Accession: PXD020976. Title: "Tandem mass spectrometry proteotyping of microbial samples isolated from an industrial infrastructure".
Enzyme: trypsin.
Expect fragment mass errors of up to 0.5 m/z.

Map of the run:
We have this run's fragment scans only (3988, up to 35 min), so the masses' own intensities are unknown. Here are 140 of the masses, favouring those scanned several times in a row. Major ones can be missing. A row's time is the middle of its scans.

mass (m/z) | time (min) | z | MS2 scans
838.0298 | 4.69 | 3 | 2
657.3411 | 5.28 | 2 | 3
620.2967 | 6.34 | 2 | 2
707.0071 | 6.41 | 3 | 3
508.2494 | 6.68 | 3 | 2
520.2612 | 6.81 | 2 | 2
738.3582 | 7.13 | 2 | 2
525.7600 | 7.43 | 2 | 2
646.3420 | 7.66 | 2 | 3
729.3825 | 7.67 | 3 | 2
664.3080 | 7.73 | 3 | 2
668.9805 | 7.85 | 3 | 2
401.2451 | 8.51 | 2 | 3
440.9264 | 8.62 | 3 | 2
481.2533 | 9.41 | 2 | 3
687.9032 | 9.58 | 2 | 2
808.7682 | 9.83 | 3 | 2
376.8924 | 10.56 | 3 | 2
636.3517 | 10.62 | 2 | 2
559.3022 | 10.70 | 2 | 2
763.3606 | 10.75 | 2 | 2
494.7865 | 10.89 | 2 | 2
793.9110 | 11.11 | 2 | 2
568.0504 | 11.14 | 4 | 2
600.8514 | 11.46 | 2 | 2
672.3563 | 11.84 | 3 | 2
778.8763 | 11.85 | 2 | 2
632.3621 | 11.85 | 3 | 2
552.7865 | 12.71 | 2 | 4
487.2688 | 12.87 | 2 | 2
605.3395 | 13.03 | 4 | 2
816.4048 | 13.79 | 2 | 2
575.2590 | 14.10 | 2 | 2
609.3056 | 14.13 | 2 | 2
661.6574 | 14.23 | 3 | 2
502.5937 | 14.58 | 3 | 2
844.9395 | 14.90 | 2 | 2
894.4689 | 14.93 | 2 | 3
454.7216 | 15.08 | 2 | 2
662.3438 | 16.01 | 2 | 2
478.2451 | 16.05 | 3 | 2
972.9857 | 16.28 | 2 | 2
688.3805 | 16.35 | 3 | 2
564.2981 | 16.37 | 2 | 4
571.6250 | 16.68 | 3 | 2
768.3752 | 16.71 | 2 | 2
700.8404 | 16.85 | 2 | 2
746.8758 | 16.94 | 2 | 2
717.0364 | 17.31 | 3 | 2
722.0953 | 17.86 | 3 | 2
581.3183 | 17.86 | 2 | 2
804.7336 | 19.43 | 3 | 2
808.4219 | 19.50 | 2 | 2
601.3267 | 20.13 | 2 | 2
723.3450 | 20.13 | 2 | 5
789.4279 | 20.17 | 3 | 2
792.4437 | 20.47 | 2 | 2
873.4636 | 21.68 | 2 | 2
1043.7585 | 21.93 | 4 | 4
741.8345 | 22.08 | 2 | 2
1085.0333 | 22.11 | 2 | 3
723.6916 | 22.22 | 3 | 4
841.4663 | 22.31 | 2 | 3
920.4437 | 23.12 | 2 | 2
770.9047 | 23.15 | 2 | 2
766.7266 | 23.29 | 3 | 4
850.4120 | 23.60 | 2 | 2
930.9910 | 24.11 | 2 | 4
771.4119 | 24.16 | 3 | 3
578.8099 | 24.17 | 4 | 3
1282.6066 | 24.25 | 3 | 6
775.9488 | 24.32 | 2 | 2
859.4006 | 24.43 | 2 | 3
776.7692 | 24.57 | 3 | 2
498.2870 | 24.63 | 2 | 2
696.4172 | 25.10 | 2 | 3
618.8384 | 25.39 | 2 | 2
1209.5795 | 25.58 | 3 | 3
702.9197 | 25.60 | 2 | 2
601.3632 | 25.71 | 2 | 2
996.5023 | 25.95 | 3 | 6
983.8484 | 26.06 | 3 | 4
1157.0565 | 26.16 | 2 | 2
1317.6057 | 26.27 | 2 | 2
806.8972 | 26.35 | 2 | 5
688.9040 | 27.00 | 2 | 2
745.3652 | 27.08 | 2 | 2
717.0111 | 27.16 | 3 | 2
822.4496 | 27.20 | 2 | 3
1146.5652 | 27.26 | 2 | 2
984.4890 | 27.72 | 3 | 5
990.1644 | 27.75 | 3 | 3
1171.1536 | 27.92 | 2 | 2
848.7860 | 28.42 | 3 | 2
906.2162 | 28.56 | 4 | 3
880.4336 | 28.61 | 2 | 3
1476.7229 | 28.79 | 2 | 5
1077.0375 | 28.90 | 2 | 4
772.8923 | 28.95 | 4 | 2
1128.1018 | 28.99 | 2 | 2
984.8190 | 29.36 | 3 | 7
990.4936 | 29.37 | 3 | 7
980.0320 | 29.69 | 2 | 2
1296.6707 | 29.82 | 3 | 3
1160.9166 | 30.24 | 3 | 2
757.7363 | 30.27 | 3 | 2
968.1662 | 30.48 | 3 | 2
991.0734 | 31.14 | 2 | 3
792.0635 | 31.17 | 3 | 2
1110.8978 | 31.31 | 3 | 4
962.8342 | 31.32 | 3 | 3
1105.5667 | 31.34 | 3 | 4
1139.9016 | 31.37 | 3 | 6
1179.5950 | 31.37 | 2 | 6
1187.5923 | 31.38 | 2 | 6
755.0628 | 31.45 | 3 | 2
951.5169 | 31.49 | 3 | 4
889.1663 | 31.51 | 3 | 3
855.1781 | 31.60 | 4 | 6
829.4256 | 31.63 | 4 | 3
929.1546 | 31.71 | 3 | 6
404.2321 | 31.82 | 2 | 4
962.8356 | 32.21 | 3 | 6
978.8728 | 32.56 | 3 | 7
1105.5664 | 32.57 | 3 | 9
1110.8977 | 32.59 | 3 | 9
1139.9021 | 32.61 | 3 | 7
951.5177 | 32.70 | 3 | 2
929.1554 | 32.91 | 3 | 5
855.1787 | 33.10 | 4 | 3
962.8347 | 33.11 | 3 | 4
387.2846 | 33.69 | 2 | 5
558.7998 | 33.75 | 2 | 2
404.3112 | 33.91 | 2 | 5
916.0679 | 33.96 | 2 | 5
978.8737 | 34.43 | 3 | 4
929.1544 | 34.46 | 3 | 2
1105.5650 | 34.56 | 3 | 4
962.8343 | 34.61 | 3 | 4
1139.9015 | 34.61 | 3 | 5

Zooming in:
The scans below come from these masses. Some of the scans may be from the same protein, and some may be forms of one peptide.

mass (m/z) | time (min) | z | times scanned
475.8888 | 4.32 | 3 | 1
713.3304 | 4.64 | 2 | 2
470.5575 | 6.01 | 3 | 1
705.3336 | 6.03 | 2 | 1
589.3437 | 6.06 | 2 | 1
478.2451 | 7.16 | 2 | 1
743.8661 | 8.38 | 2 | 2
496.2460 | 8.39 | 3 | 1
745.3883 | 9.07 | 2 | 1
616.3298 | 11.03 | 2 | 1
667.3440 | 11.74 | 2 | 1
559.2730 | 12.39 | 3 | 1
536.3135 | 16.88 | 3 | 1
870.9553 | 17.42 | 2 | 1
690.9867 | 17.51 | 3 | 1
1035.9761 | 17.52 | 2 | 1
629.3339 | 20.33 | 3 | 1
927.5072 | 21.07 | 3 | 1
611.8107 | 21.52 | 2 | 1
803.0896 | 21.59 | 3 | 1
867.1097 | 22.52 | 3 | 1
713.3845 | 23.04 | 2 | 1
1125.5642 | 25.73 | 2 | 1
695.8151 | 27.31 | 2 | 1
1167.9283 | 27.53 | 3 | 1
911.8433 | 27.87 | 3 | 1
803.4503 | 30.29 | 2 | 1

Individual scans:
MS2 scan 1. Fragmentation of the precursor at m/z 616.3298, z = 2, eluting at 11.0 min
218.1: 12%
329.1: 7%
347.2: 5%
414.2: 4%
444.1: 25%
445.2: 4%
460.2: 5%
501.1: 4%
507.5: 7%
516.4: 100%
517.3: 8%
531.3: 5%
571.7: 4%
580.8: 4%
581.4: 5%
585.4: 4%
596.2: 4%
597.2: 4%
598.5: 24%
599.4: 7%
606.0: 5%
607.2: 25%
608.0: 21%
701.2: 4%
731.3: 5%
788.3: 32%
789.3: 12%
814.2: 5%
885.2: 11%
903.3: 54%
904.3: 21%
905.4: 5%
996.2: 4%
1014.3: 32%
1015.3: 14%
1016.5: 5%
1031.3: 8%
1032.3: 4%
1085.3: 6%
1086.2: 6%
Assignments: 218.1 -> y2; 347.2 -> y3; 460.2 -> y4; 531.3 -> y5; 731.3 -> y7; 788.3 -> y8; 903.3 -> y9; 1031.3 -> y10; 516.4 -> y10++; 580.8 -> y11++; 444.1 -> b4; 501.1 -> b5; 701.2 -> b7; 885.2 -> b9; 1014.3 -> b10; 1085.3 -> b11; 596.2 -> b6-H2O; 996.2 -> b10-H2O; 607.2 -> p-H2O++; 445.2 -> b4 isotope; 789.3 -> y8 isotope; 904.3 -> y9 isotope; 1015.3 -> b10 isotope; 1032.3 -> y10 isotope
Proposed peptides:
#1 AEKDGLSALEAK | confident, 99%
Protein: 3-hydroxybutyrate dehydrogenase (bdhA_2, A0A2P4RL44, Ralstonia pickettii)

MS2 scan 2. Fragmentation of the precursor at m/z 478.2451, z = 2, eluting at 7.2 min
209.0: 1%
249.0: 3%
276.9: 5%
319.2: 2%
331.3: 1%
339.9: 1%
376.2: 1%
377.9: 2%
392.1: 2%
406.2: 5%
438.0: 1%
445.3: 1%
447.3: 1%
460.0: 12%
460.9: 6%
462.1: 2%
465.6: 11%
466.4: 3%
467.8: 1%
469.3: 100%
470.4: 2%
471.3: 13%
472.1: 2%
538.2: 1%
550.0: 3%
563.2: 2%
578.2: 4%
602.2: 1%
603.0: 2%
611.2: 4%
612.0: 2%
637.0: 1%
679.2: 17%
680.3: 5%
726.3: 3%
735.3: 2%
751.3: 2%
Assignments: 319.2 -> y3; 406.2 -> y4; 578.2 -> y6; 679.2 -> y7; 276.9 -> b2; 550.0 -> b5; 460.0 -> y5-NH3; 249.0 -> a2; 469.3 -> p-H2O++; 680.3 -> y7 isotope
Proposed peptides:
#1 LYTTASGSR | fairly confident, 90%
Protein: Ysc84 actin-binding domain-containing protein (DEE74_10370, A0A1C0XL09, Ralstonia pickettii)

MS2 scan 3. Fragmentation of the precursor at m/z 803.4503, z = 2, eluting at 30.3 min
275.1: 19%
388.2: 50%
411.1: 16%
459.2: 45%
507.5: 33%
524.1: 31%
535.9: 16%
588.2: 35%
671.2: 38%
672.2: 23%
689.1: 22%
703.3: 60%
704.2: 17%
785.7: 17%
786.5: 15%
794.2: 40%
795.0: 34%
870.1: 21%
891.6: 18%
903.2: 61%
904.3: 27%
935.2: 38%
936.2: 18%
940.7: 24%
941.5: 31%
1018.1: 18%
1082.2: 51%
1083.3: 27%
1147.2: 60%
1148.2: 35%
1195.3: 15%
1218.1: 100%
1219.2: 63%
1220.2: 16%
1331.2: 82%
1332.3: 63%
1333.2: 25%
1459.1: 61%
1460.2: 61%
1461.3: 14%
Assignments: 275.1 -> y2; 388.2 -> y3; 459.2 -> y4; 588.2 -> y5; 703.3 -> y6; 935.2 -> y8; 1082.2 -> y9; 1195.3 -> y10; 411.1 -> b4; 524.1 -> b5; 671.2 -> b6; 903.2 -> b8; 1018.1 -> b9; 1147.2 -> b10; 794.2 -> p-H2O++; 704.2 -> y6 isotope; 904.3 -> b8 isotope; 936.2 -> y8 isotope; 1083.3 -> y9 isotope; 1148.2 -> b10 isotope
Proposed peptides:
#1 ALIILFMTDEALQK | confident, 99%
Protein: Ysc84 actin-binding domain-containing protein (DEE74_10370, A0A1C0XL09, Ralstonia pickettii)

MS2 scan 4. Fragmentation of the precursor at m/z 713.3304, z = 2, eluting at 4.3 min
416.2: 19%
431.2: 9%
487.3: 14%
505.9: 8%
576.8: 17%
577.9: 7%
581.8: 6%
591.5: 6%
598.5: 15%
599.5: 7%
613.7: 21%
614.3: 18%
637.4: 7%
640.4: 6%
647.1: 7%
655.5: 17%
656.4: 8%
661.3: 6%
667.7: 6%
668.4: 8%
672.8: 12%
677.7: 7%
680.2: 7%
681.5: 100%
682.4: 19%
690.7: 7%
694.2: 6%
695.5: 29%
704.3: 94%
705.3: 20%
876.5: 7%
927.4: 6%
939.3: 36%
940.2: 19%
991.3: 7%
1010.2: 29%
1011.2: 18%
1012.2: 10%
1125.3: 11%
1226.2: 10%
Assignments: 695.5 -> y5; 939.3 -> y7; 1010.2 -> y8; 505.9 -> y8++; 1125.3 -> y9; 1226.2 -> y10; 613.7 -> y10++; 677.7 -> y11++; 416.2 -> b4; 487.3 -> b5; 991.3 -> b9; 704.3 -> p-H2O++; 940.2 -> y7 isotope; 1011.2 -> y8 isotope
Proposed peptides:
#1 AKTDAPM(ox)MEC(cam)KK | leaning, 70%
#2 AKTDAPMM(ox)EC(cam)KK | doubtful, 25%
The fragments leave the site open.
Protein: Elongation factor Ts (tsf, B2UB07, Ralstonia pickettii)

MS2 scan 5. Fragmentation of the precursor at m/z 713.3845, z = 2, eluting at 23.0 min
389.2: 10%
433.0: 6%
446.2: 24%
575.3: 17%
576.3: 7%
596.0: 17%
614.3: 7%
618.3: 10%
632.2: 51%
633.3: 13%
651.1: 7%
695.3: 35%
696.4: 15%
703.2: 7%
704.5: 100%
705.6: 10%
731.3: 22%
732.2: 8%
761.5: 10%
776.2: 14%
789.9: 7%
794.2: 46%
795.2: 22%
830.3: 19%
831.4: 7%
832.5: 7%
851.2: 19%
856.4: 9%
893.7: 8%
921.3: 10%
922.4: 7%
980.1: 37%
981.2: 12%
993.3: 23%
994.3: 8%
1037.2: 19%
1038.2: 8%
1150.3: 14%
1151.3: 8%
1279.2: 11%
Assignments: 389.2 -> y3; 446.2 -> y4; 575.3 -> y5; 632.2 -> y6; 731.3 -> y7; 830.3 -> y8; 993.3 -> y9; 433.0 -> b4; 596.0 -> b5; 695.3 -> b6; 794.2 -> b7; 851.2 -> b8; 980.1 -> b9; 1037.2 -> b10; 1150.3 -> b11; 1279.2 -> b12; 614.3 -> y6-H2O; 776.2 -> b7-H2O; 704.5 -> p-H2O++; 576.3 -> y5 isotope; 633.3 -> y6 isotope; 696.4 -> b6 isotope; 732.2 -> y7 isotope; 795.2 -> b7 isotope; 831.4 -> y8 isotope; 981.2 -> b9 isotope; 994.3 -> y9 isotope; 1038.2 -> b10 isotope; 1151.3 -> b11 isotope
Proposed peptides:
#1 AFTLYVVGEGIEK | confident, 99%
Protein: Elongation factor Ts (tsf, B2UB07, Ralstonia pickettii)

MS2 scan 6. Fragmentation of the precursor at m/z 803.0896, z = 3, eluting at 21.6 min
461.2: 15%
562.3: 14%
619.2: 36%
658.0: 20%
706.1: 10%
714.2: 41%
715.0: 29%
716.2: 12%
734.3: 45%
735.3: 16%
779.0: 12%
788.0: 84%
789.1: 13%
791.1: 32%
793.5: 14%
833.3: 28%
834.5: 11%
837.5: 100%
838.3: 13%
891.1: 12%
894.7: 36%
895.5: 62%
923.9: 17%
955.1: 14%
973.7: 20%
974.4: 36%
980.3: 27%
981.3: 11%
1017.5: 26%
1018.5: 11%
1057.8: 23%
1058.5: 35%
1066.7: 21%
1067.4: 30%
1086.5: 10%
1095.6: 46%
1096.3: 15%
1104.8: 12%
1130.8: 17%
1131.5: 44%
Assignments: 461.2 -> y5; 562.3 -> y6; 619.2 -> y7; 734.3 -> y8; 833.3 -> y9; 980.3 -> y10; 955.1 -> y18++; 658.0 -> b12++; 714.2 -> b13++; 788.0 -> b14++; 837.5 -> b15++; 895.5 -> b16++; 923.9 -> b17++; 974.4 -> b18++; 1017.5 -> b19++; 1067.4 -> b20++; 1095.6 -> b21++; 1131.5 -> b22++; 779.0 -> b14-H2O++; 1086.5 -> b21-H2O++; 735.3 -> y8 isotope; 834.5 -> y9 isotope; 981.3 -> y10 isotope
Proposed peptides:
#1 TVNALEPFQKGEIFVDGTSVGAK | confident, 99%
Protein: Amino acid ABC transporter ATP-binding protein (glnQ_3, A0A2P4RHN5, Ralstonia pickettii)

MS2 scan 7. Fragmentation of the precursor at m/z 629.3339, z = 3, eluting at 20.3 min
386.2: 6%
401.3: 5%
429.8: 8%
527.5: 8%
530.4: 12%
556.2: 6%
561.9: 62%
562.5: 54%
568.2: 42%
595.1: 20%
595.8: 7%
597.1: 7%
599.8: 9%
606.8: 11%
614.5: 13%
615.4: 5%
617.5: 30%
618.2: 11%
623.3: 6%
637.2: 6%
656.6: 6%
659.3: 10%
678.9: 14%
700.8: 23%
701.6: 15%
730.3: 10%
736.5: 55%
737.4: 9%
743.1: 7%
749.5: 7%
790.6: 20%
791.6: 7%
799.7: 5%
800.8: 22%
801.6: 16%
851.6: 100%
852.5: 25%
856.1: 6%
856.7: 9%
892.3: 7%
Assignments: 401.3 -> y3; 530.4 -> y4; 659.3 -> y5; 730.3 -> y6; 429.8 -> y7++; 700.8 -> y12++; 736.5 -> y13++; 800.8 -> y14++; 851.6 -> y15++; 568.2 -> y15+++; 614.5 -> b12++; 678.9 -> b13++; 856.7 -> b16++; 623.3 -> p-H2O+++
Proposed peptides:
#1 ALTEAEGNLEKAEEILR | confident, 99%
Protein: Elongation factor Ts (tsf, B2UB07, Ralstonia pickettii)

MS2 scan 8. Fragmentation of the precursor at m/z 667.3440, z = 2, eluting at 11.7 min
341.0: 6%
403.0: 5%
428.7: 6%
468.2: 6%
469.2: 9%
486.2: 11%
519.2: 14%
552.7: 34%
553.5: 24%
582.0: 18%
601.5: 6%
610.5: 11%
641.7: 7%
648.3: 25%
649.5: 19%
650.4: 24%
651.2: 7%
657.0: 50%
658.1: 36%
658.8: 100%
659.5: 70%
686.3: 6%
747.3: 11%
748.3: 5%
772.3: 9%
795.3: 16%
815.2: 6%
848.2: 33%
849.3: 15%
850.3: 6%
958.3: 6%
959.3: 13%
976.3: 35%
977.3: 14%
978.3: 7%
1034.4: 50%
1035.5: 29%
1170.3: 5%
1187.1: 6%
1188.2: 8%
Assignments: 519.2 -> y4; 648.3 -> y5; 747.3 -> y6; 848.2 -> y7; 976.3 -> y8; 552.7 -> y9++; 610.5 -> y10++; 486.2 -> b4; 686.3 -> b6; 815.2 -> b7; 958.3 -> y8-H2O; 341.0 -> b3-NH3; 468.2 -> b4-H2O; 469.2 -> b4-NH3; 1170.3 -> b10-NH3; 748.3 -> y6 isotope; 849.3 -> y7 isotope; 977.3 -> y8 isotope
Proposed peptides:
#1 NDKQTVEQMLK | confident, 99%
Protein: Elongation factor Ts (tsf, B2UB07, Ralstonia pickettii)

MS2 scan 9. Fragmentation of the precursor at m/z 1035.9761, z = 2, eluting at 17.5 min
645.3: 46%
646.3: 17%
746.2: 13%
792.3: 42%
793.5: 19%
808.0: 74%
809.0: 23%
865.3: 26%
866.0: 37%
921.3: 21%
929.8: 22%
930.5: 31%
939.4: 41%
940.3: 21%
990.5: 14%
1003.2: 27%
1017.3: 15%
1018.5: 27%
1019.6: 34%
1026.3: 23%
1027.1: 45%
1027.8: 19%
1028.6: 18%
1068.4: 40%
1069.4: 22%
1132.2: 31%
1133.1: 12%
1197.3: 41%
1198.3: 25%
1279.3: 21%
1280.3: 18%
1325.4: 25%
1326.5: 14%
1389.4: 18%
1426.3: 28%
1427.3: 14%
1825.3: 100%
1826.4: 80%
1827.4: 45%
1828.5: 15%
Assignments: 645.3 -> y6; 792.3 -> y7; 939.4 -> y8; 1068.4 -> y9; 1197.3 -> y10; 1325.4 -> y11; 808.0 -> y13++; 865.3 -> y14++; 929.8 -> y15++; 746.2 -> b6; 1003.2 -> b8; 1132.2 -> b9; 1279.3 -> b10; 1426.3 -> b11; 1027.1 -> p-H2O++; 646.3 -> y6 isotope; 793.5 -> y7 isotope; 940.3 -> y8 isotope; 1069.4 -> y9 isotope; 1133.1 -> b9 isotope; 1198.3 -> y10 isotope; 1280.3 -> b10 isotope; 1326.5 -> y11 isotope; 1427.3 -> b11 isotope
Proposed peptides:
#1 IVEDC(cam)EKEEFFGNIDAR | confident, 99%
Protein: Amino acid ABC transporter ATP-binding protein (glnQ_3, A0A2P4RHN5, Ralstonia pickettii)

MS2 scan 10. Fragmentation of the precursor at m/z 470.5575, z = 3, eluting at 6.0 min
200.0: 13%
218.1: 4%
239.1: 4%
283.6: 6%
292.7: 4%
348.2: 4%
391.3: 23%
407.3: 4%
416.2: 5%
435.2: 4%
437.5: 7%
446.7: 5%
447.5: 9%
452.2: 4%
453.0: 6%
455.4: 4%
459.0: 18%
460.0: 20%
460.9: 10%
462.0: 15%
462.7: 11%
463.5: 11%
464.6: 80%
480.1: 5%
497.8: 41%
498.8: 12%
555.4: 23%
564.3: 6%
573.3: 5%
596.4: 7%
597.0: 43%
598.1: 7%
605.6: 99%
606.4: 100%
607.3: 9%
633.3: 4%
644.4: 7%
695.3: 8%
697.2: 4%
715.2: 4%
Assignments: 435.2 -> y3; 218.1 -> y3++; 564.3 -> y4; 695.3 -> y5; 348.2 -> y5++; 462.0 -> y7++; 497.8 -> y8++; 555.4 -> y9++; 605.6 -> y10++; 200.0 -> b2; 416.2 -> b4; 292.7 -> b6++; 715.2 -> b7; 464.6 -> p-H2O+++
Proposed peptides:
#1 AKTDAPMMEC(cam)KK | confident, 99%
Protein: Elongation factor Ts (tsf, B2UB07, Ralstonia pickettii)

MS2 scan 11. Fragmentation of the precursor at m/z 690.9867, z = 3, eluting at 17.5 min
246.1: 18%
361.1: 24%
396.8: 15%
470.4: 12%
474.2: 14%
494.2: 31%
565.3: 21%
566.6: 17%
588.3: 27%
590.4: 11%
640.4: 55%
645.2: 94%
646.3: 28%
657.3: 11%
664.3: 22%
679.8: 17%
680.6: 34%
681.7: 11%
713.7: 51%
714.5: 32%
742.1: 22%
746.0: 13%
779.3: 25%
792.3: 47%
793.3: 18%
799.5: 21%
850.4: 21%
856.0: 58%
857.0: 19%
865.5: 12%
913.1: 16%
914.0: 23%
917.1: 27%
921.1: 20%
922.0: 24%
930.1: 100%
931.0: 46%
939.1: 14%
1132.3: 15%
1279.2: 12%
Same neutral mass as scan 9, at another charge and at about the same time. Recurring here: scan 9's b9, y6, y7, y14++ and y15++.
Assignments: 246.1 -> y2; 361.1 -> y3; 474.2 -> y4; 588.3 -> y5; 645.2 -> y6; 792.3 -> y7; 396.8 -> y7++; 470.4 -> y8++; 865.5 -> y14++; 930.1 -> y15++; 1132.3 -> b9; 566.6 -> b9++; 640.4 -> b10++; 713.7 -> b11++; 742.1 -> b12++; 799.5 -> b13++; 856.0 -> b14++; 913.1 -> b15++; 590.4 -> y10-H2O++; 646.3 -> y6 isotope; 793.3 -> y7 isotope
Proposed peptides:
#1 IVEDC(cam)EKEEFFGNIDAR | confident, 99%
Protein: Amino acid ABC transporter ATP-binding protein (glnQ_3, A0A2P4RHN5, Ralstonia pickettii)

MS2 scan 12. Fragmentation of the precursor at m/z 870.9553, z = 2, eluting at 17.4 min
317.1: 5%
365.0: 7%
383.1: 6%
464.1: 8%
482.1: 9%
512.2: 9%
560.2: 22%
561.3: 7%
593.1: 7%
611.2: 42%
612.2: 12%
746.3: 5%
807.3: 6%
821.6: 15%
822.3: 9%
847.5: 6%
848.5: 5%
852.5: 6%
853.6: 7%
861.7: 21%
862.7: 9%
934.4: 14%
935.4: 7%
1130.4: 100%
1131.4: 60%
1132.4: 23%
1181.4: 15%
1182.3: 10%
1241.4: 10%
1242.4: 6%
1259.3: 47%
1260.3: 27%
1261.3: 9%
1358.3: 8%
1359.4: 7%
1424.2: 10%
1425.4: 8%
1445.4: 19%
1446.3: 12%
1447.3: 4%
Assignments: 317.1 -> y3; 560.2 -> y6; 746.3 -> y8; 847.5 -> y9; 934.4 -> y10; 1130.4 -> y12; 1259.3 -> y13; 1358.3 -> y14; 1445.4 -> y15; 821.6 -> y17++; 383.1 -> b4; 482.1 -> b5; 611.2 -> b6; 807.3 -> b8; 1181.4 -> b12; 1241.4 -> y13-H2O; 365.0 -> b4-H2O; 464.1 -> b5-H2O; 593.1 -> b6-H2O; 861.7 -> p-H2O++; 561.3 -> y6 isotope; 612.2 -> b6 isotope; 935.4 -> y10 isotope; 1131.4 -> y12 isotope; 1182.3 -> b12 isotope; 1260.3 -> y13 isotope; 1359.4 -> y14 isotope; 1446.3 -> y15 isotope
Proposed peptides:
#1 VPVSVEPVSTADAGDLGK | confident, 99%
Protein: Alanine racemase (dadX, A0ABN9I1Y3, Ralstonia pickettii)

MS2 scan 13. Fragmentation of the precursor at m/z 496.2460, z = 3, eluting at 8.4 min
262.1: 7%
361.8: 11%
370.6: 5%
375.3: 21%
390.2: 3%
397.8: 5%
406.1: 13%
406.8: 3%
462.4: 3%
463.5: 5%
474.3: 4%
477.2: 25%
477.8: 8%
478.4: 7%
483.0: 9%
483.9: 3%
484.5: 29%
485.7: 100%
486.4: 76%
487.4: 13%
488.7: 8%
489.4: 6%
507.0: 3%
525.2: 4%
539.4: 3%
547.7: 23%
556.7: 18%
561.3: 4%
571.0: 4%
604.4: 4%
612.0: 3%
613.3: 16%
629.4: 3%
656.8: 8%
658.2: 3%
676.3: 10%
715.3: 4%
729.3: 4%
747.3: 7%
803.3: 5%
Assignments: 262.1 -> y2; 375.3 -> y3; 474.3 -> y4; 561.3 -> y5; 676.3 -> y6; 747.3 -> y7; 525.2 -> b5; 370.6 -> b7++; 406.1 -> b8++; 556.7 -> b11++; 613.3 -> b12++; 656.8 -> b13++; 729.3 -> y7-H2O; 361.8 -> b7-H2O++; 547.7 -> b11-H2O++
Proposed peptides:
#1 HATTNSQADSVLSR | confident, 99%
Protein: Ysc84 actin-binding domain-containing protein (DEE74_10370, A0A1C0XL09, Ralstonia pickettii)

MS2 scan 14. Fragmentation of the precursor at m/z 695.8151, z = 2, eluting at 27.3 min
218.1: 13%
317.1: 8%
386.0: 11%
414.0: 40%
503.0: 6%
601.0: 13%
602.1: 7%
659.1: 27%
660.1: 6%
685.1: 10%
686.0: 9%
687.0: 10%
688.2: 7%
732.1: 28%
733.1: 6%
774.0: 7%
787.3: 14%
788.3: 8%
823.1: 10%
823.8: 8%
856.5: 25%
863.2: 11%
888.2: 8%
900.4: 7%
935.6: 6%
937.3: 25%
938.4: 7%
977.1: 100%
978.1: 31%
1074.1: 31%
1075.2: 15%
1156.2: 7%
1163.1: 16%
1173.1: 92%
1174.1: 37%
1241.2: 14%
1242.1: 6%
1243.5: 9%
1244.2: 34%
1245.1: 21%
Assignments: 218.1 -> y2; 317.1 -> y3; 503.0 -> y4; 732.1 -> y7; 863.2 -> y8; 977.1 -> y9; 1163.1 -> y10; 414.0 -> b4; 659.1 -> b6; 774.0 -> b7; 888.2 -> b9; 1074.1 -> b10; 1173.1 -> b11; 1244.2 -> b12; 1156.2 -> b11-NH3; 386.0 -> a4; 660.1 -> b6 isotope; 733.1 -> y7 isotope; 978.1 -> y9 isotope; 1075.2 -> b10 isotope; 1174.1 -> b11 isotope; 1245.1 -> b12 isotope
Proposed peptides:
#1 GVAWNMDGGWVAQ | confident, 99%
Protein: 3-hydroxybutyrate dehydrogenase (bdhA_2, A0A2P4RL44, Ralstonia pickettii)

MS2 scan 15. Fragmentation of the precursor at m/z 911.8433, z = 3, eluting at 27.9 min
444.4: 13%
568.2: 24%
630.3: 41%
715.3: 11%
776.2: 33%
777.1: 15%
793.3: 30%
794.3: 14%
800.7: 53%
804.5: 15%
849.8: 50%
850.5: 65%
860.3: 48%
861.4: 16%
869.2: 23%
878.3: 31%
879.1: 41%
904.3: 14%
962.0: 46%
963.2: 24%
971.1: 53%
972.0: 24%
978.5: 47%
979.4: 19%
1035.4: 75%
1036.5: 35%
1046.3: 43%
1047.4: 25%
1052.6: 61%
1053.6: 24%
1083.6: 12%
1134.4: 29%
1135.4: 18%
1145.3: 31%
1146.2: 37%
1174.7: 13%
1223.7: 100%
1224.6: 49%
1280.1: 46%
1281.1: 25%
Assignments: 444.4 -> y4; 630.3 -> y6; 793.3 -> y7; 978.5 -> y9; 1035.4 -> y10; 1134.4 -> y11; 568.2 -> b6; 715.3 -> b7; 800.7 -> b16++; 849.8 -> b17++; 878.3 -> b18++; 971.1 -> b20++; 1052.6 -> b21++; 1145.3 -> b23++; 1223.7 -> b25++; 1280.1 -> b26++; 904.3 -> y8-NH3; 1083.6 -> y21++ or a11; 794.3 -> y7 isotope; 979.4 -> y9 isotope; 1036.5 -> y10 isotope; 1135.4 -> y11 isotope
Proposed peptides:
#1 AKGVLVFPSVLNAGFVVGGQYGEGVLR | fairly confident, 90%
Protein: Ysc84 actin-binding domain-containing protein (DEE74_10370, A0A1C0XL09, Ralstonia pickettii)

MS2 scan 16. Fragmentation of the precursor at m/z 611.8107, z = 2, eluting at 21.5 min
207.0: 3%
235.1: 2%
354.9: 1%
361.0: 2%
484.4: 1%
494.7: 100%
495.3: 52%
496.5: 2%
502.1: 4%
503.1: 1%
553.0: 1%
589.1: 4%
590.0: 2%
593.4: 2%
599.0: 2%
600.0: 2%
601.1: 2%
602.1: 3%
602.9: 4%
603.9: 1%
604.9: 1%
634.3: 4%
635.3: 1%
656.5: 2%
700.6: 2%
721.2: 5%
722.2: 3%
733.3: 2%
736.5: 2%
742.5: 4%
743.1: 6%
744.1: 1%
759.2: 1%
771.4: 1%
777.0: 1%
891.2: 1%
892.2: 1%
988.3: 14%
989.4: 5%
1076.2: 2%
Assignments: 634.3 -> y6; 721.2 -> y7; 988.3 -> y10; 494.7 -> y10++; 502.1 -> b5; 589.1 -> b6; 207.0 -> a2; 503.1 -> b5 isotope; 590.0 -> b6 isotope; 635.3 -> y6 isotope; 722.2 -> y7 isotope; 989.4 -> y10 isotope
Proposed peptides:
#1 SFPGLSGMDLAK | confident, 99%
Protein: Carbamoyl phosphate synthase small chain (carA, B2UGQ6, Ralstonia pickettii)

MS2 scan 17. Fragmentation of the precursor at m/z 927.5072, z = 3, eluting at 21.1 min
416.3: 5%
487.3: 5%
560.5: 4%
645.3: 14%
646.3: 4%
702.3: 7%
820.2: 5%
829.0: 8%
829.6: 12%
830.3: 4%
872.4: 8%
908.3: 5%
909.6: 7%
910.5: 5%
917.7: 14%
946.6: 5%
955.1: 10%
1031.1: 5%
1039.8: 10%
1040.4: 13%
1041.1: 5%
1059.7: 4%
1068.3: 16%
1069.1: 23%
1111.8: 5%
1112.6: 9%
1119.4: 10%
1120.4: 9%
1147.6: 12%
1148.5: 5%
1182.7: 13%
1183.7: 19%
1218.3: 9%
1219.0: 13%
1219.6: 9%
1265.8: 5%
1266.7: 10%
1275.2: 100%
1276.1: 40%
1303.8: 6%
Assignments: 416.3 -> y4; 487.3 -> y5; 645.3 -> y7; 702.3 -> y8; 872.4 -> y10; 1112.6 -> b10; 955.1 -> b20++; 1040.4 -> b22++; 1147.6 -> b25++; 1219.0 -> b27++; 1275.2 -> b28++; 1303.8 -> b29++; 917.7 -> b19-H2O++; 1031.1 -> b22-H2O++; 1059.7 -> b23-H2O++; 1266.7 -> b28-NH3++ or b28-H2O++; 646.3 -> y7 isotope
Proposed peptides:
#1 NVVIDREQTGVGTIAGGAIGGIGSAAAIGR | fairly confident, 90%
Protein: Outer membrane lipoprotein pcp (pcp_4, A0A1C0XEN4, Ralstonia pickettii)

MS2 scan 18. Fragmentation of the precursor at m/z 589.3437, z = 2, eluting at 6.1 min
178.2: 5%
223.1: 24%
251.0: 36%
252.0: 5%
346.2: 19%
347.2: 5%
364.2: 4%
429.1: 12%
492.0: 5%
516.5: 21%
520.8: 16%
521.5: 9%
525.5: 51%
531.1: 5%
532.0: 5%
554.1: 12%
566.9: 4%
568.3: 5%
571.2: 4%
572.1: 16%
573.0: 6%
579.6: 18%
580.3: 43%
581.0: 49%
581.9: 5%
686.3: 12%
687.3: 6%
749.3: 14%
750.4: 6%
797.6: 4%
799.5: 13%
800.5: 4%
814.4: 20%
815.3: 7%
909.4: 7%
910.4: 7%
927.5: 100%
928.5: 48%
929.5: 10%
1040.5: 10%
Assignments: 429.1 -> y4; 686.3 -> y6; 814.4 -> y7; 927.5 -> y8; 1040.5 -> y9; 520.8 -> y9++; 251.0 -> b2; 364.2 -> b3; 749.3 -> b6; 516.5 -> b9++; 568.3 -> y5-NH3; 909.4 -> y8-H2O; 346.2 -> b3-H2O; 223.1 -> a2; 580.3 -> p-H2O++; 687.3 -> y6 isotope; 750.4 -> b6 isotope; 815.3 -> y7 isotope; 928.5 -> y8 isotope
Proposed peptides:
#1 HILQTRPNAK | confident, 99%
Protein: ABC transporter substrate-binding protein (DEE74_13405, A0A9Q2CDH5, Ralstonia pickettii)

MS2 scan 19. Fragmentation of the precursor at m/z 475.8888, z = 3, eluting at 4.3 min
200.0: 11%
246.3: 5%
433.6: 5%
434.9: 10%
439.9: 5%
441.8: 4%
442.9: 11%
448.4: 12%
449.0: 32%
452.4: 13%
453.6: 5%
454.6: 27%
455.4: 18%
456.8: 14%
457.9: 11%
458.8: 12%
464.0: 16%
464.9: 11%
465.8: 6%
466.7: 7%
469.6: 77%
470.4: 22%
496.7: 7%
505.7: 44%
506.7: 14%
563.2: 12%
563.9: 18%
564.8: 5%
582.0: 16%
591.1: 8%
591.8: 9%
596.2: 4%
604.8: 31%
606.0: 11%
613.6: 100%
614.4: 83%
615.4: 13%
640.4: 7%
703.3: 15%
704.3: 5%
Compared with scan 10, this peptide measures about 15.99 Da heavier. Recurring here: scan 10's b2. Shifted by that mass, divided by the ion's charge: that scan's y8++ to 505.7, y9++ to 563.2, y10++ to 613.6.
Assignments: 505.7 -> y8++; 563.2 -> y9++; 613.6 -> y10++; 452.4 -> y11+++; 200.0 -> b2; 640.4 -> b11++
Proposed peptides:
#1 AKTDAPM(ox)MEC(cam)KK | tentative, 55%
#2 AKTDAPMM(ox)EC(cam)KK | tentative, 45%
The fragments leave the site open.
Protein: Elongation factor Ts (tsf, B2UB07, Ralstonia pickettii)

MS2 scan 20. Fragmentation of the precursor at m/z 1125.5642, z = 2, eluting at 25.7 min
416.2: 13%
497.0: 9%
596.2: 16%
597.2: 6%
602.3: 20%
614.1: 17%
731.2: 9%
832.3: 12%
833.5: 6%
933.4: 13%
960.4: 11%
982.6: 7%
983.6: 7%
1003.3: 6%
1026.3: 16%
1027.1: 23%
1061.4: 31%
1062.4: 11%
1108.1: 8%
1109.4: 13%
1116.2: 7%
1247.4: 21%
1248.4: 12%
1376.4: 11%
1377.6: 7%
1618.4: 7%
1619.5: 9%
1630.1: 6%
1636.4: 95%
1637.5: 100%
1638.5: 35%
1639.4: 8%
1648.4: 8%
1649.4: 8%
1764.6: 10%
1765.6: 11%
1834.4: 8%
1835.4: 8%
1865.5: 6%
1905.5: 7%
Assignments: 416.2 -> y4; 602.3 -> y5; 731.2 -> y6; 832.3 -> y7; 960.4 -> y8; 1061.4 -> y9; 1247.4 -> y10; 1376.4 -> y11; 1636.4 -> y13; 1764.6 -> y14; 1865.5 -> y15; 933.4 -> y15++; 982.6 -> y16++; 1026.3 -> y17++; 614.1 -> b6; 1003.3 -> b9; 1618.4 -> y13-H2O; 1619.5 -> y13-NH3; 596.2 -> b6-H2O; 1116.2 -> p-H2O++; 1062.4 -> y9 isotope; 1248.4 -> y10 isotope; 1637.5 -> y13 isotope; 1765.6 -> y14 isotope
Proposed peptides:
#1 VVSVTQPYEWTQTEWALGR | confident, 99%
Protein: Carbamoyl phosphate synthase small chain (carA, B2UGQ6, Ralstonia pickettii)

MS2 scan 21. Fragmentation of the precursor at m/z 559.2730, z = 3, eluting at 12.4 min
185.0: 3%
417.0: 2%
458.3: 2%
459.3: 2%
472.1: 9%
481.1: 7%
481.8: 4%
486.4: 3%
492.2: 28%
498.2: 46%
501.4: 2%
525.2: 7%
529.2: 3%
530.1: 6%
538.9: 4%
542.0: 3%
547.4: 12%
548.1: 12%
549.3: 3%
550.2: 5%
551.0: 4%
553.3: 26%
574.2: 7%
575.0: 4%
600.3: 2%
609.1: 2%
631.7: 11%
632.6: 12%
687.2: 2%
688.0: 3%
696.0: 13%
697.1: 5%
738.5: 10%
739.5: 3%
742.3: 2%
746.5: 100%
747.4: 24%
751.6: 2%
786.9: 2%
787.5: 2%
Assignments: 417.0 -> y7++; 538.9 -> y9++; 574.2 -> y10++; 631.7 -> y11++; 696.0 -> y12++; 746.5 -> y13++; 498.2 -> y13+++; 185.0 -> b2; 529.2 -> b5; 600.3 -> b6; 492.2 -> y13-H2O+++ or y13-NH3+++; 553.3 -> p-H2O+++
Proposed peptides:
#1 AITQDADEAFRPGER | confident, 99%
Protein: Outer membrane lipoprotein pcp (pcp_4, A0A1C0XEN4, Ralstonia pickettii)

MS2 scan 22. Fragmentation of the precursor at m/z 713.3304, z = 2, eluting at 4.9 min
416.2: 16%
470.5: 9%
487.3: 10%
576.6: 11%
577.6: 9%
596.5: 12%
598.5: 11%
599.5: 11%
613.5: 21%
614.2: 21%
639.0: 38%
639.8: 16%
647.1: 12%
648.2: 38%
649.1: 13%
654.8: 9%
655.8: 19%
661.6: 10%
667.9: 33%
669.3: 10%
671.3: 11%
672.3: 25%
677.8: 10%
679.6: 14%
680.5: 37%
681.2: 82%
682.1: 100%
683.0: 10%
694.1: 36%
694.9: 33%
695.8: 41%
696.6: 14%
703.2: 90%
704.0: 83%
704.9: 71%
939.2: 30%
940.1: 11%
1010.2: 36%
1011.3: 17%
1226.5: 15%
Assignments: 939.2 -> y7; 1010.2 -> y8; 1226.5 -> y10; 677.8 -> y11++; 416.2 -> b4; 487.3 -> b5; 940.1 -> y7 isotope; 1011.3 -> y8 isotope
Proposed peptides:
#1 AKTDAPM(ox)MEC(cam)KK | tentative, 60%
#2 AKTDAPMM(ox)EC(cam)KK | doubtful, 35%
The fragments leave the site open.
Protein: Elongation factor Ts (tsf, B2UB07, Ralstonia pickettii)

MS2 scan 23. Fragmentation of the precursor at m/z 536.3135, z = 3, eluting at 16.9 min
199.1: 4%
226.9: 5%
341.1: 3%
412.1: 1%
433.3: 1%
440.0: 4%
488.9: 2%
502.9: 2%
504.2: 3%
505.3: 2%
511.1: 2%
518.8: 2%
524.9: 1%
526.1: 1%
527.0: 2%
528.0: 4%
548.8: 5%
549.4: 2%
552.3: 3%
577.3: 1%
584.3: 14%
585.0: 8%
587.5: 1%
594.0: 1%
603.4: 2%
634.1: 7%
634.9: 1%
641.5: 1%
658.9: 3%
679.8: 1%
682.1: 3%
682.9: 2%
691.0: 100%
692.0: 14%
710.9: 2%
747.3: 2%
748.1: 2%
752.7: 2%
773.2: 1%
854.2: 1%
Assignments: 504.2 -> y5; 603.4 -> y6; 548.8 -> y11++; 584.3 -> y12++; 634.1 -> y13++; 691.0 -> y14++; 747.3 -> y15++; 226.9 -> b2; 341.1 -> b3; 440.0 -> b4; 502.9 -> b10++; 552.3 -> b11++; 199.1 -> a2
Proposed peptides:
#1 IINVASVHGLVASAQK | confident, 99%
Protein: 3-hydroxybutyrate dehydrogenase (bdhA_2, A0A2P4RL44, Ralstonia pickettii)

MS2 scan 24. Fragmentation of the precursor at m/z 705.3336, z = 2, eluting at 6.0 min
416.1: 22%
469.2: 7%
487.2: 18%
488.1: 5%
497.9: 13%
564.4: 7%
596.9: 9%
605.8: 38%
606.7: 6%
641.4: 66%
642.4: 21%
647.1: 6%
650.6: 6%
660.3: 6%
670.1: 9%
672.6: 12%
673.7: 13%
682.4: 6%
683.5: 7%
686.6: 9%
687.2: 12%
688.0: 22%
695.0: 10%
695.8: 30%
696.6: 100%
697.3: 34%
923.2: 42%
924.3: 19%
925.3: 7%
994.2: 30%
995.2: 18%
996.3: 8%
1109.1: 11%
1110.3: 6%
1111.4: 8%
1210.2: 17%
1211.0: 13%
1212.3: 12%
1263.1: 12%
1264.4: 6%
The same neutral mass as scan 10, at another charge and at about the same time. The peaks in common include that scan's b4, y5, y8++ and y10++.
Assignments: 695.0 -> y5; 923.2 -> y7; 994.2 -> y8; 497.9 -> y8++; 1109.1 -> y9; 1210.2 -> y10; 605.8 -> y10++; 670.1 -> y11++; 416.1 -> b4; 487.2 -> b5; 1263.1 -> b11; 469.2 -> b5-H2O; 696.6 -> p-H2O++; 488.1 -> b5 isotope; 924.3 -> y7 isotope; 995.2 -> y8 isotope
Proposed peptides:
#1 AKTDAPMMEC(cam)KK | confident, 99%
Protein: Elongation factor Ts (tsf, B2UB07, Ralstonia pickettii)

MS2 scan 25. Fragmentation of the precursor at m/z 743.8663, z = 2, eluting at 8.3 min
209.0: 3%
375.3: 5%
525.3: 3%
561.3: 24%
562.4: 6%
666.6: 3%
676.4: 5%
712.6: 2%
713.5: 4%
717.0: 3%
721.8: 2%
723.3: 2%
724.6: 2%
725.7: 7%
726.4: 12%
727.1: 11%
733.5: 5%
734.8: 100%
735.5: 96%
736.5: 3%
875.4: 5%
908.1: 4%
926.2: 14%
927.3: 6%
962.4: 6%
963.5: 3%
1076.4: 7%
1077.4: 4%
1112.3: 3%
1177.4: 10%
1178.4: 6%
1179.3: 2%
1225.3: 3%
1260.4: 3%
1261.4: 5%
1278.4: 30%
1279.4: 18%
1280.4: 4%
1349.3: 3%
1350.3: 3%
Same neutral mass as scan 13, at another charge and at about the same time. The peaks in common include scan 13's b5, y3, y5 and y6.
Assignments: 375.3 -> y3; 561.3 -> y5; 676.4 -> y6; 875.4 -> y8; 962.4 -> y9; 1076.4 -> y10; 1177.4 -> y11; 1278.4 -> y12; 209.0 -> b2; 525.3 -> b5; 926.2 -> b9; 1112.3 -> b11; 1225.3 -> b12; 1260.4 -> y12-H2O; 1261.4 -> y12-NH3; 723.3 -> b7-NH3; 908.1 -> b9-H2O; 734.8 -> p-H2O++; 562.4 -> y5 isotope; 927.3 -> b9 isotope; 963.5 -> y9 isotope; 1077.4 -> y10 isotope; 1178.4 -> y11 isotope; 1279.4 -> y12 isotope
Proposed peptides:
#1 HATTNSQADSVLSR | confident, 99%
Protein: Ysc84 actin-binding domain-containing protein (DEE74_10370, A0A1C0XL09, Ralstonia pickettii)

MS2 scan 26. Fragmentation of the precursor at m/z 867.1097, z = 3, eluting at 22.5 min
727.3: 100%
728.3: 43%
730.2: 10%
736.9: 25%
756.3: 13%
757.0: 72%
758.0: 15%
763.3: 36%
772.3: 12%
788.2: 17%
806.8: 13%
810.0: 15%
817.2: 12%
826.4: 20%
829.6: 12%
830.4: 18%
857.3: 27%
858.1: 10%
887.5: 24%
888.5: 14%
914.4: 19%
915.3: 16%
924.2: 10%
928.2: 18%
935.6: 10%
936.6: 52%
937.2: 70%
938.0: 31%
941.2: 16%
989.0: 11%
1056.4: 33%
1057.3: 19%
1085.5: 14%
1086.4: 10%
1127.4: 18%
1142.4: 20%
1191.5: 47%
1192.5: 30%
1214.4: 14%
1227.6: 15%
Assignments: 727.3 -> y7; 826.4 -> y8; 1056.4 -> y10; 1127.4 -> y11; 1214.4 -> y12; 935.6 -> y18++; 730.2 -> b8; 736.9 -> b15++; 772.3 -> b16++; 887.5 -> b18++; 937.2 -> b19++; 1085.5 -> b22++; 1142.4 -> b23++; 1191.5 -> b24++; 763.3 -> b16-H2O++; 728.3 -> y7 isotope; 1057.3 -> y10 isotope
Proposed peptides:
#1 DAAMQAAAMKPVSLSADDVPAELVAK | confident, 99%
Protein: Elongation factor Ts (tsf, B2UB07, Ralstonia pickettii)

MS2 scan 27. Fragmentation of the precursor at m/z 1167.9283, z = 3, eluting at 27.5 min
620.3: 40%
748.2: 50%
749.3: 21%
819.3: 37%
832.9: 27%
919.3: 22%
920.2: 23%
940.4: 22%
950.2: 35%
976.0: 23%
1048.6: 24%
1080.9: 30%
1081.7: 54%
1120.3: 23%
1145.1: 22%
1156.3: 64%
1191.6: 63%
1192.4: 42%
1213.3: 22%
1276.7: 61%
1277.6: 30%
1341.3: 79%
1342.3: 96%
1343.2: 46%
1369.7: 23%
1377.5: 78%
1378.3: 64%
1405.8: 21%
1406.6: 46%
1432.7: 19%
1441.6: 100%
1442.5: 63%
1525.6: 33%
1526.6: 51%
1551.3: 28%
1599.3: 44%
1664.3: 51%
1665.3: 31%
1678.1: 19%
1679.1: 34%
Assignments: 620.3 -> y6; 748.2 -> y8; 819.3 -> y9; 950.2 -> y10; 1120.3 -> y12; 1406.6 -> y15; 919.3 -> y19++; 976.0 -> y20++; 1080.9 -> y22++; 1145.1 -> y23++; 1213.3 -> b13; 832.9 -> b17++; 1048.6 -> b21++; 1156.3 -> b23++; 1276.7 -> b26++; 1342.3 -> b27++; 1377.5 -> b28++; 1441.6 -> b30++; 1599.3 -> b33++; 1678.1 -> b35++; 1432.7 -> b30-H2O++; 1525.6 -> b32-H2O++; 1191.6 -> y13 or b24++; 749.3 -> y8 isotope
Proposed peptides:
#1 IGANGAVDTNTAQQPIIGFNLTNAGLMAGASVEGTK | fairly confident, 90%
Protein: Ysc84 actin-binding domain-containing protein (DEE74_10370, A0A1C0XL09, Ralstonia pickettii)

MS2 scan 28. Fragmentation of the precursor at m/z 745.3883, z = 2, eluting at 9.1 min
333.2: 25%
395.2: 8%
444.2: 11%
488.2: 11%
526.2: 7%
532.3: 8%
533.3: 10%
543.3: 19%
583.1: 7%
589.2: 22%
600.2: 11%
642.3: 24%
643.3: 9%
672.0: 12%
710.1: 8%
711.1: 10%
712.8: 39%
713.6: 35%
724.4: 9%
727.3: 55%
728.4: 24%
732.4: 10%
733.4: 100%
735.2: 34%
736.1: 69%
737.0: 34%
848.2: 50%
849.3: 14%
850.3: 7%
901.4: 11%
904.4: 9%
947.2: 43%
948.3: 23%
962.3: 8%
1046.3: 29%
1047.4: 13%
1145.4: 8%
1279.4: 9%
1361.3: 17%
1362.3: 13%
Assignments: 532.3 -> y6; 589.2 -> y7; 848.2 -> y9; 947.2 -> y10; 1046.3 -> y11; 1145.4 -> y12; 444.2 -> b4; 543.3 -> b5; 642.3 -> b6; 901.4 -> b8; 600.2 -> b12++; 526.2 -> b5-NH3; 724.4 -> b7-NH3; 736.1 -> p-H2O++; 643.3 -> b6 isotope; 849.3 -> y9 isotope; 948.3 -> y10 isotope; 1047.4 -> y11 isotope
Proposed peptides:
#1 KSEVVVVC(cam)GPSGSGK | confident, 99%
Protein: Amino acid ABC transporter ATP-binding protein (glnQ_3, A0A2P4RHN5, Ralstonia pickettii)

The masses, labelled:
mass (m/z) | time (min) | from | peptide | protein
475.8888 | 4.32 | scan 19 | AKTDAPM(ox)MEC(cam)KK (site uncertain) | tsf
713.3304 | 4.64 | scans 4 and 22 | AKTDAPM(ox)MEC(cam)KK (site uncertain) | tsf
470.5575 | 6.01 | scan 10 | AKTDAPMMEC(cam)KK | tsf
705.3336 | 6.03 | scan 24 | AKTDAPMMEC(cam)KK | tsf
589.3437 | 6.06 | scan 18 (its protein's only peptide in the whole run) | HILQTRPNAK | ABC transporter substrate-binding protein (A0A9Q2CDH5) (rests on one peptide)
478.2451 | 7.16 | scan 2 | LYTTASGSR | Ysc84 actin-binding domain-containing protein (A0A1C0XL09)
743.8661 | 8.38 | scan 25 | HATTNSQADSVLSR | Ysc84 actin-binding domain-containing protein (A0A1C0XL09)
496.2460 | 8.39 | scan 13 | HATTNSQADSVLSR | Ysc84 actin-binding domain-containing protein (A0A1C0XL09)
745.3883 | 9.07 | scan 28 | KSEVVVVC(cam)GPSGSGK | Amino acid ABC transporter ATP-binding protein (A0A2P4RHN5)
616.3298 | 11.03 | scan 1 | AEKDGLSALEAK | 3-hydroxybutyrate dehydrogenase (A0A2P4RL44)
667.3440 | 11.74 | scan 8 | NDKQTVEQMLK | tsf
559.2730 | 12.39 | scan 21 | AITQDADEAFRPGER | Outer membrane lipoprotein pcp (A0A1C0XEN4)
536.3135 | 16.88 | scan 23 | IINVASVHGLVASAQK | 3-hydroxybutyrate dehydrogenase (A0A2P4RL44)
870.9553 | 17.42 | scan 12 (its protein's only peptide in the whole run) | VPVSVEPVSTADAGDLGK | dadX (rests on one peptide)
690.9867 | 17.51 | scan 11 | IVEDC(cam)EKEEFFGNIDAR | Amino acid ABC transporter ATP-binding protein (A0A2P4RHN5)
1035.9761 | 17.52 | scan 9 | IVEDC(cam)EKEEFFGNIDAR | Amino acid ABC transporter ATP-binding protein (A0A2P4RHN5)
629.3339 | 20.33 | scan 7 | ALTEAEGNLEKAEEILR | tsf
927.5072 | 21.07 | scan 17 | NVVIDREQTGVGTIAGGAIGGIGSAAAIGR | Outer membrane lipoprotein pcp (A0A1C0XEN4)
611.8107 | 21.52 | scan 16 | SFPGLSGMDLAK | carA
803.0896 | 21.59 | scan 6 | TVNALEPFQKGEIFVDGTSVGAK | Amino acid ABC transporter ATP-binding protein (A0A2P4RHN5)
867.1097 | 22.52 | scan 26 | DAAMQAAAMKPVSLSADDVPAELVAK | tsf
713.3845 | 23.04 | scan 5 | AFTLYVVGEGIEK | tsf
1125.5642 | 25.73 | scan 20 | VVSVTQPYEWTQTEWALGR | carA
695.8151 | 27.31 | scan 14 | GVAWNMDGGWVAQ | 3-hydroxybutyrate dehydrogenase (A0A2P4RL44)
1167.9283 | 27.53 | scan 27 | IGANGAVDTNTAQQPIIGFNLTNAGLMAGASVEGTK | Ysc84 actin-binding domain-containing protein (A0A1C0XL09)
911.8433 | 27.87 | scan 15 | AKGVLVFPSVLNAGFVVGGQYGEGVLR | Ysc84 actin-binding domain-containing protein (A0A1C0XL09)
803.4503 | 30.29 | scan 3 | ALIILFMTDEALQK | Ysc84 actin-binding domain-containing protein (A0A1C0XL09)

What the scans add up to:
- Scans 1, 14 and 23: 3 peptides of 3-hydroxybutyrate dehydrogenase (bdhA_2, A0A2P4RL44, Ralstonia pickettii). These scans cover residues 136-151, 200-211 and 247-259 of its 259 residues.
- Scans 2, 3, 13, 15, 25 and 27: 5 peptides of Ysc84 actin-binding domain-containing protein (DEE74_10370, A0A1C0XL09, Ralstonia pickettii). These scans cover residues 50-72, 78-104, 131-144 and 164-199 of its 205 residues.
- Scans 4, 5, 7, 8, 10, 19, 22, 24 and 26: 5 peptides of Elongation factor Ts (tsf, B2UB07, Ralstonia pickettii). These scans cover residues 14-42, 173-198, 242-252 and 260-272 of its 292 residues.
- Scans 6, 9, 11 and 28: 3 peptides of Amino acid ABC transporter ATP-binding protein (glnQ_3, A0A2P4RHN5, Ralstonia pickettii). These scans cover residues 26-40, 46-68 and 214-230 of its 244 residues.
- Scans 16 and 20: 2 peptides of Carbamoyl phosphate synthase small chain (carA, B2UGQ6, Ralstonia pickettii). These scans cover residues 151-181 of its 378 residues.
- Scans 17 and 21: 2 peptides of Outer membrane lipoprotein pcp (pcp_4, A0A1C0XEN4, Ralstonia pickettii). These scans cover residues 53-82 and 127-141 of its 155 residues.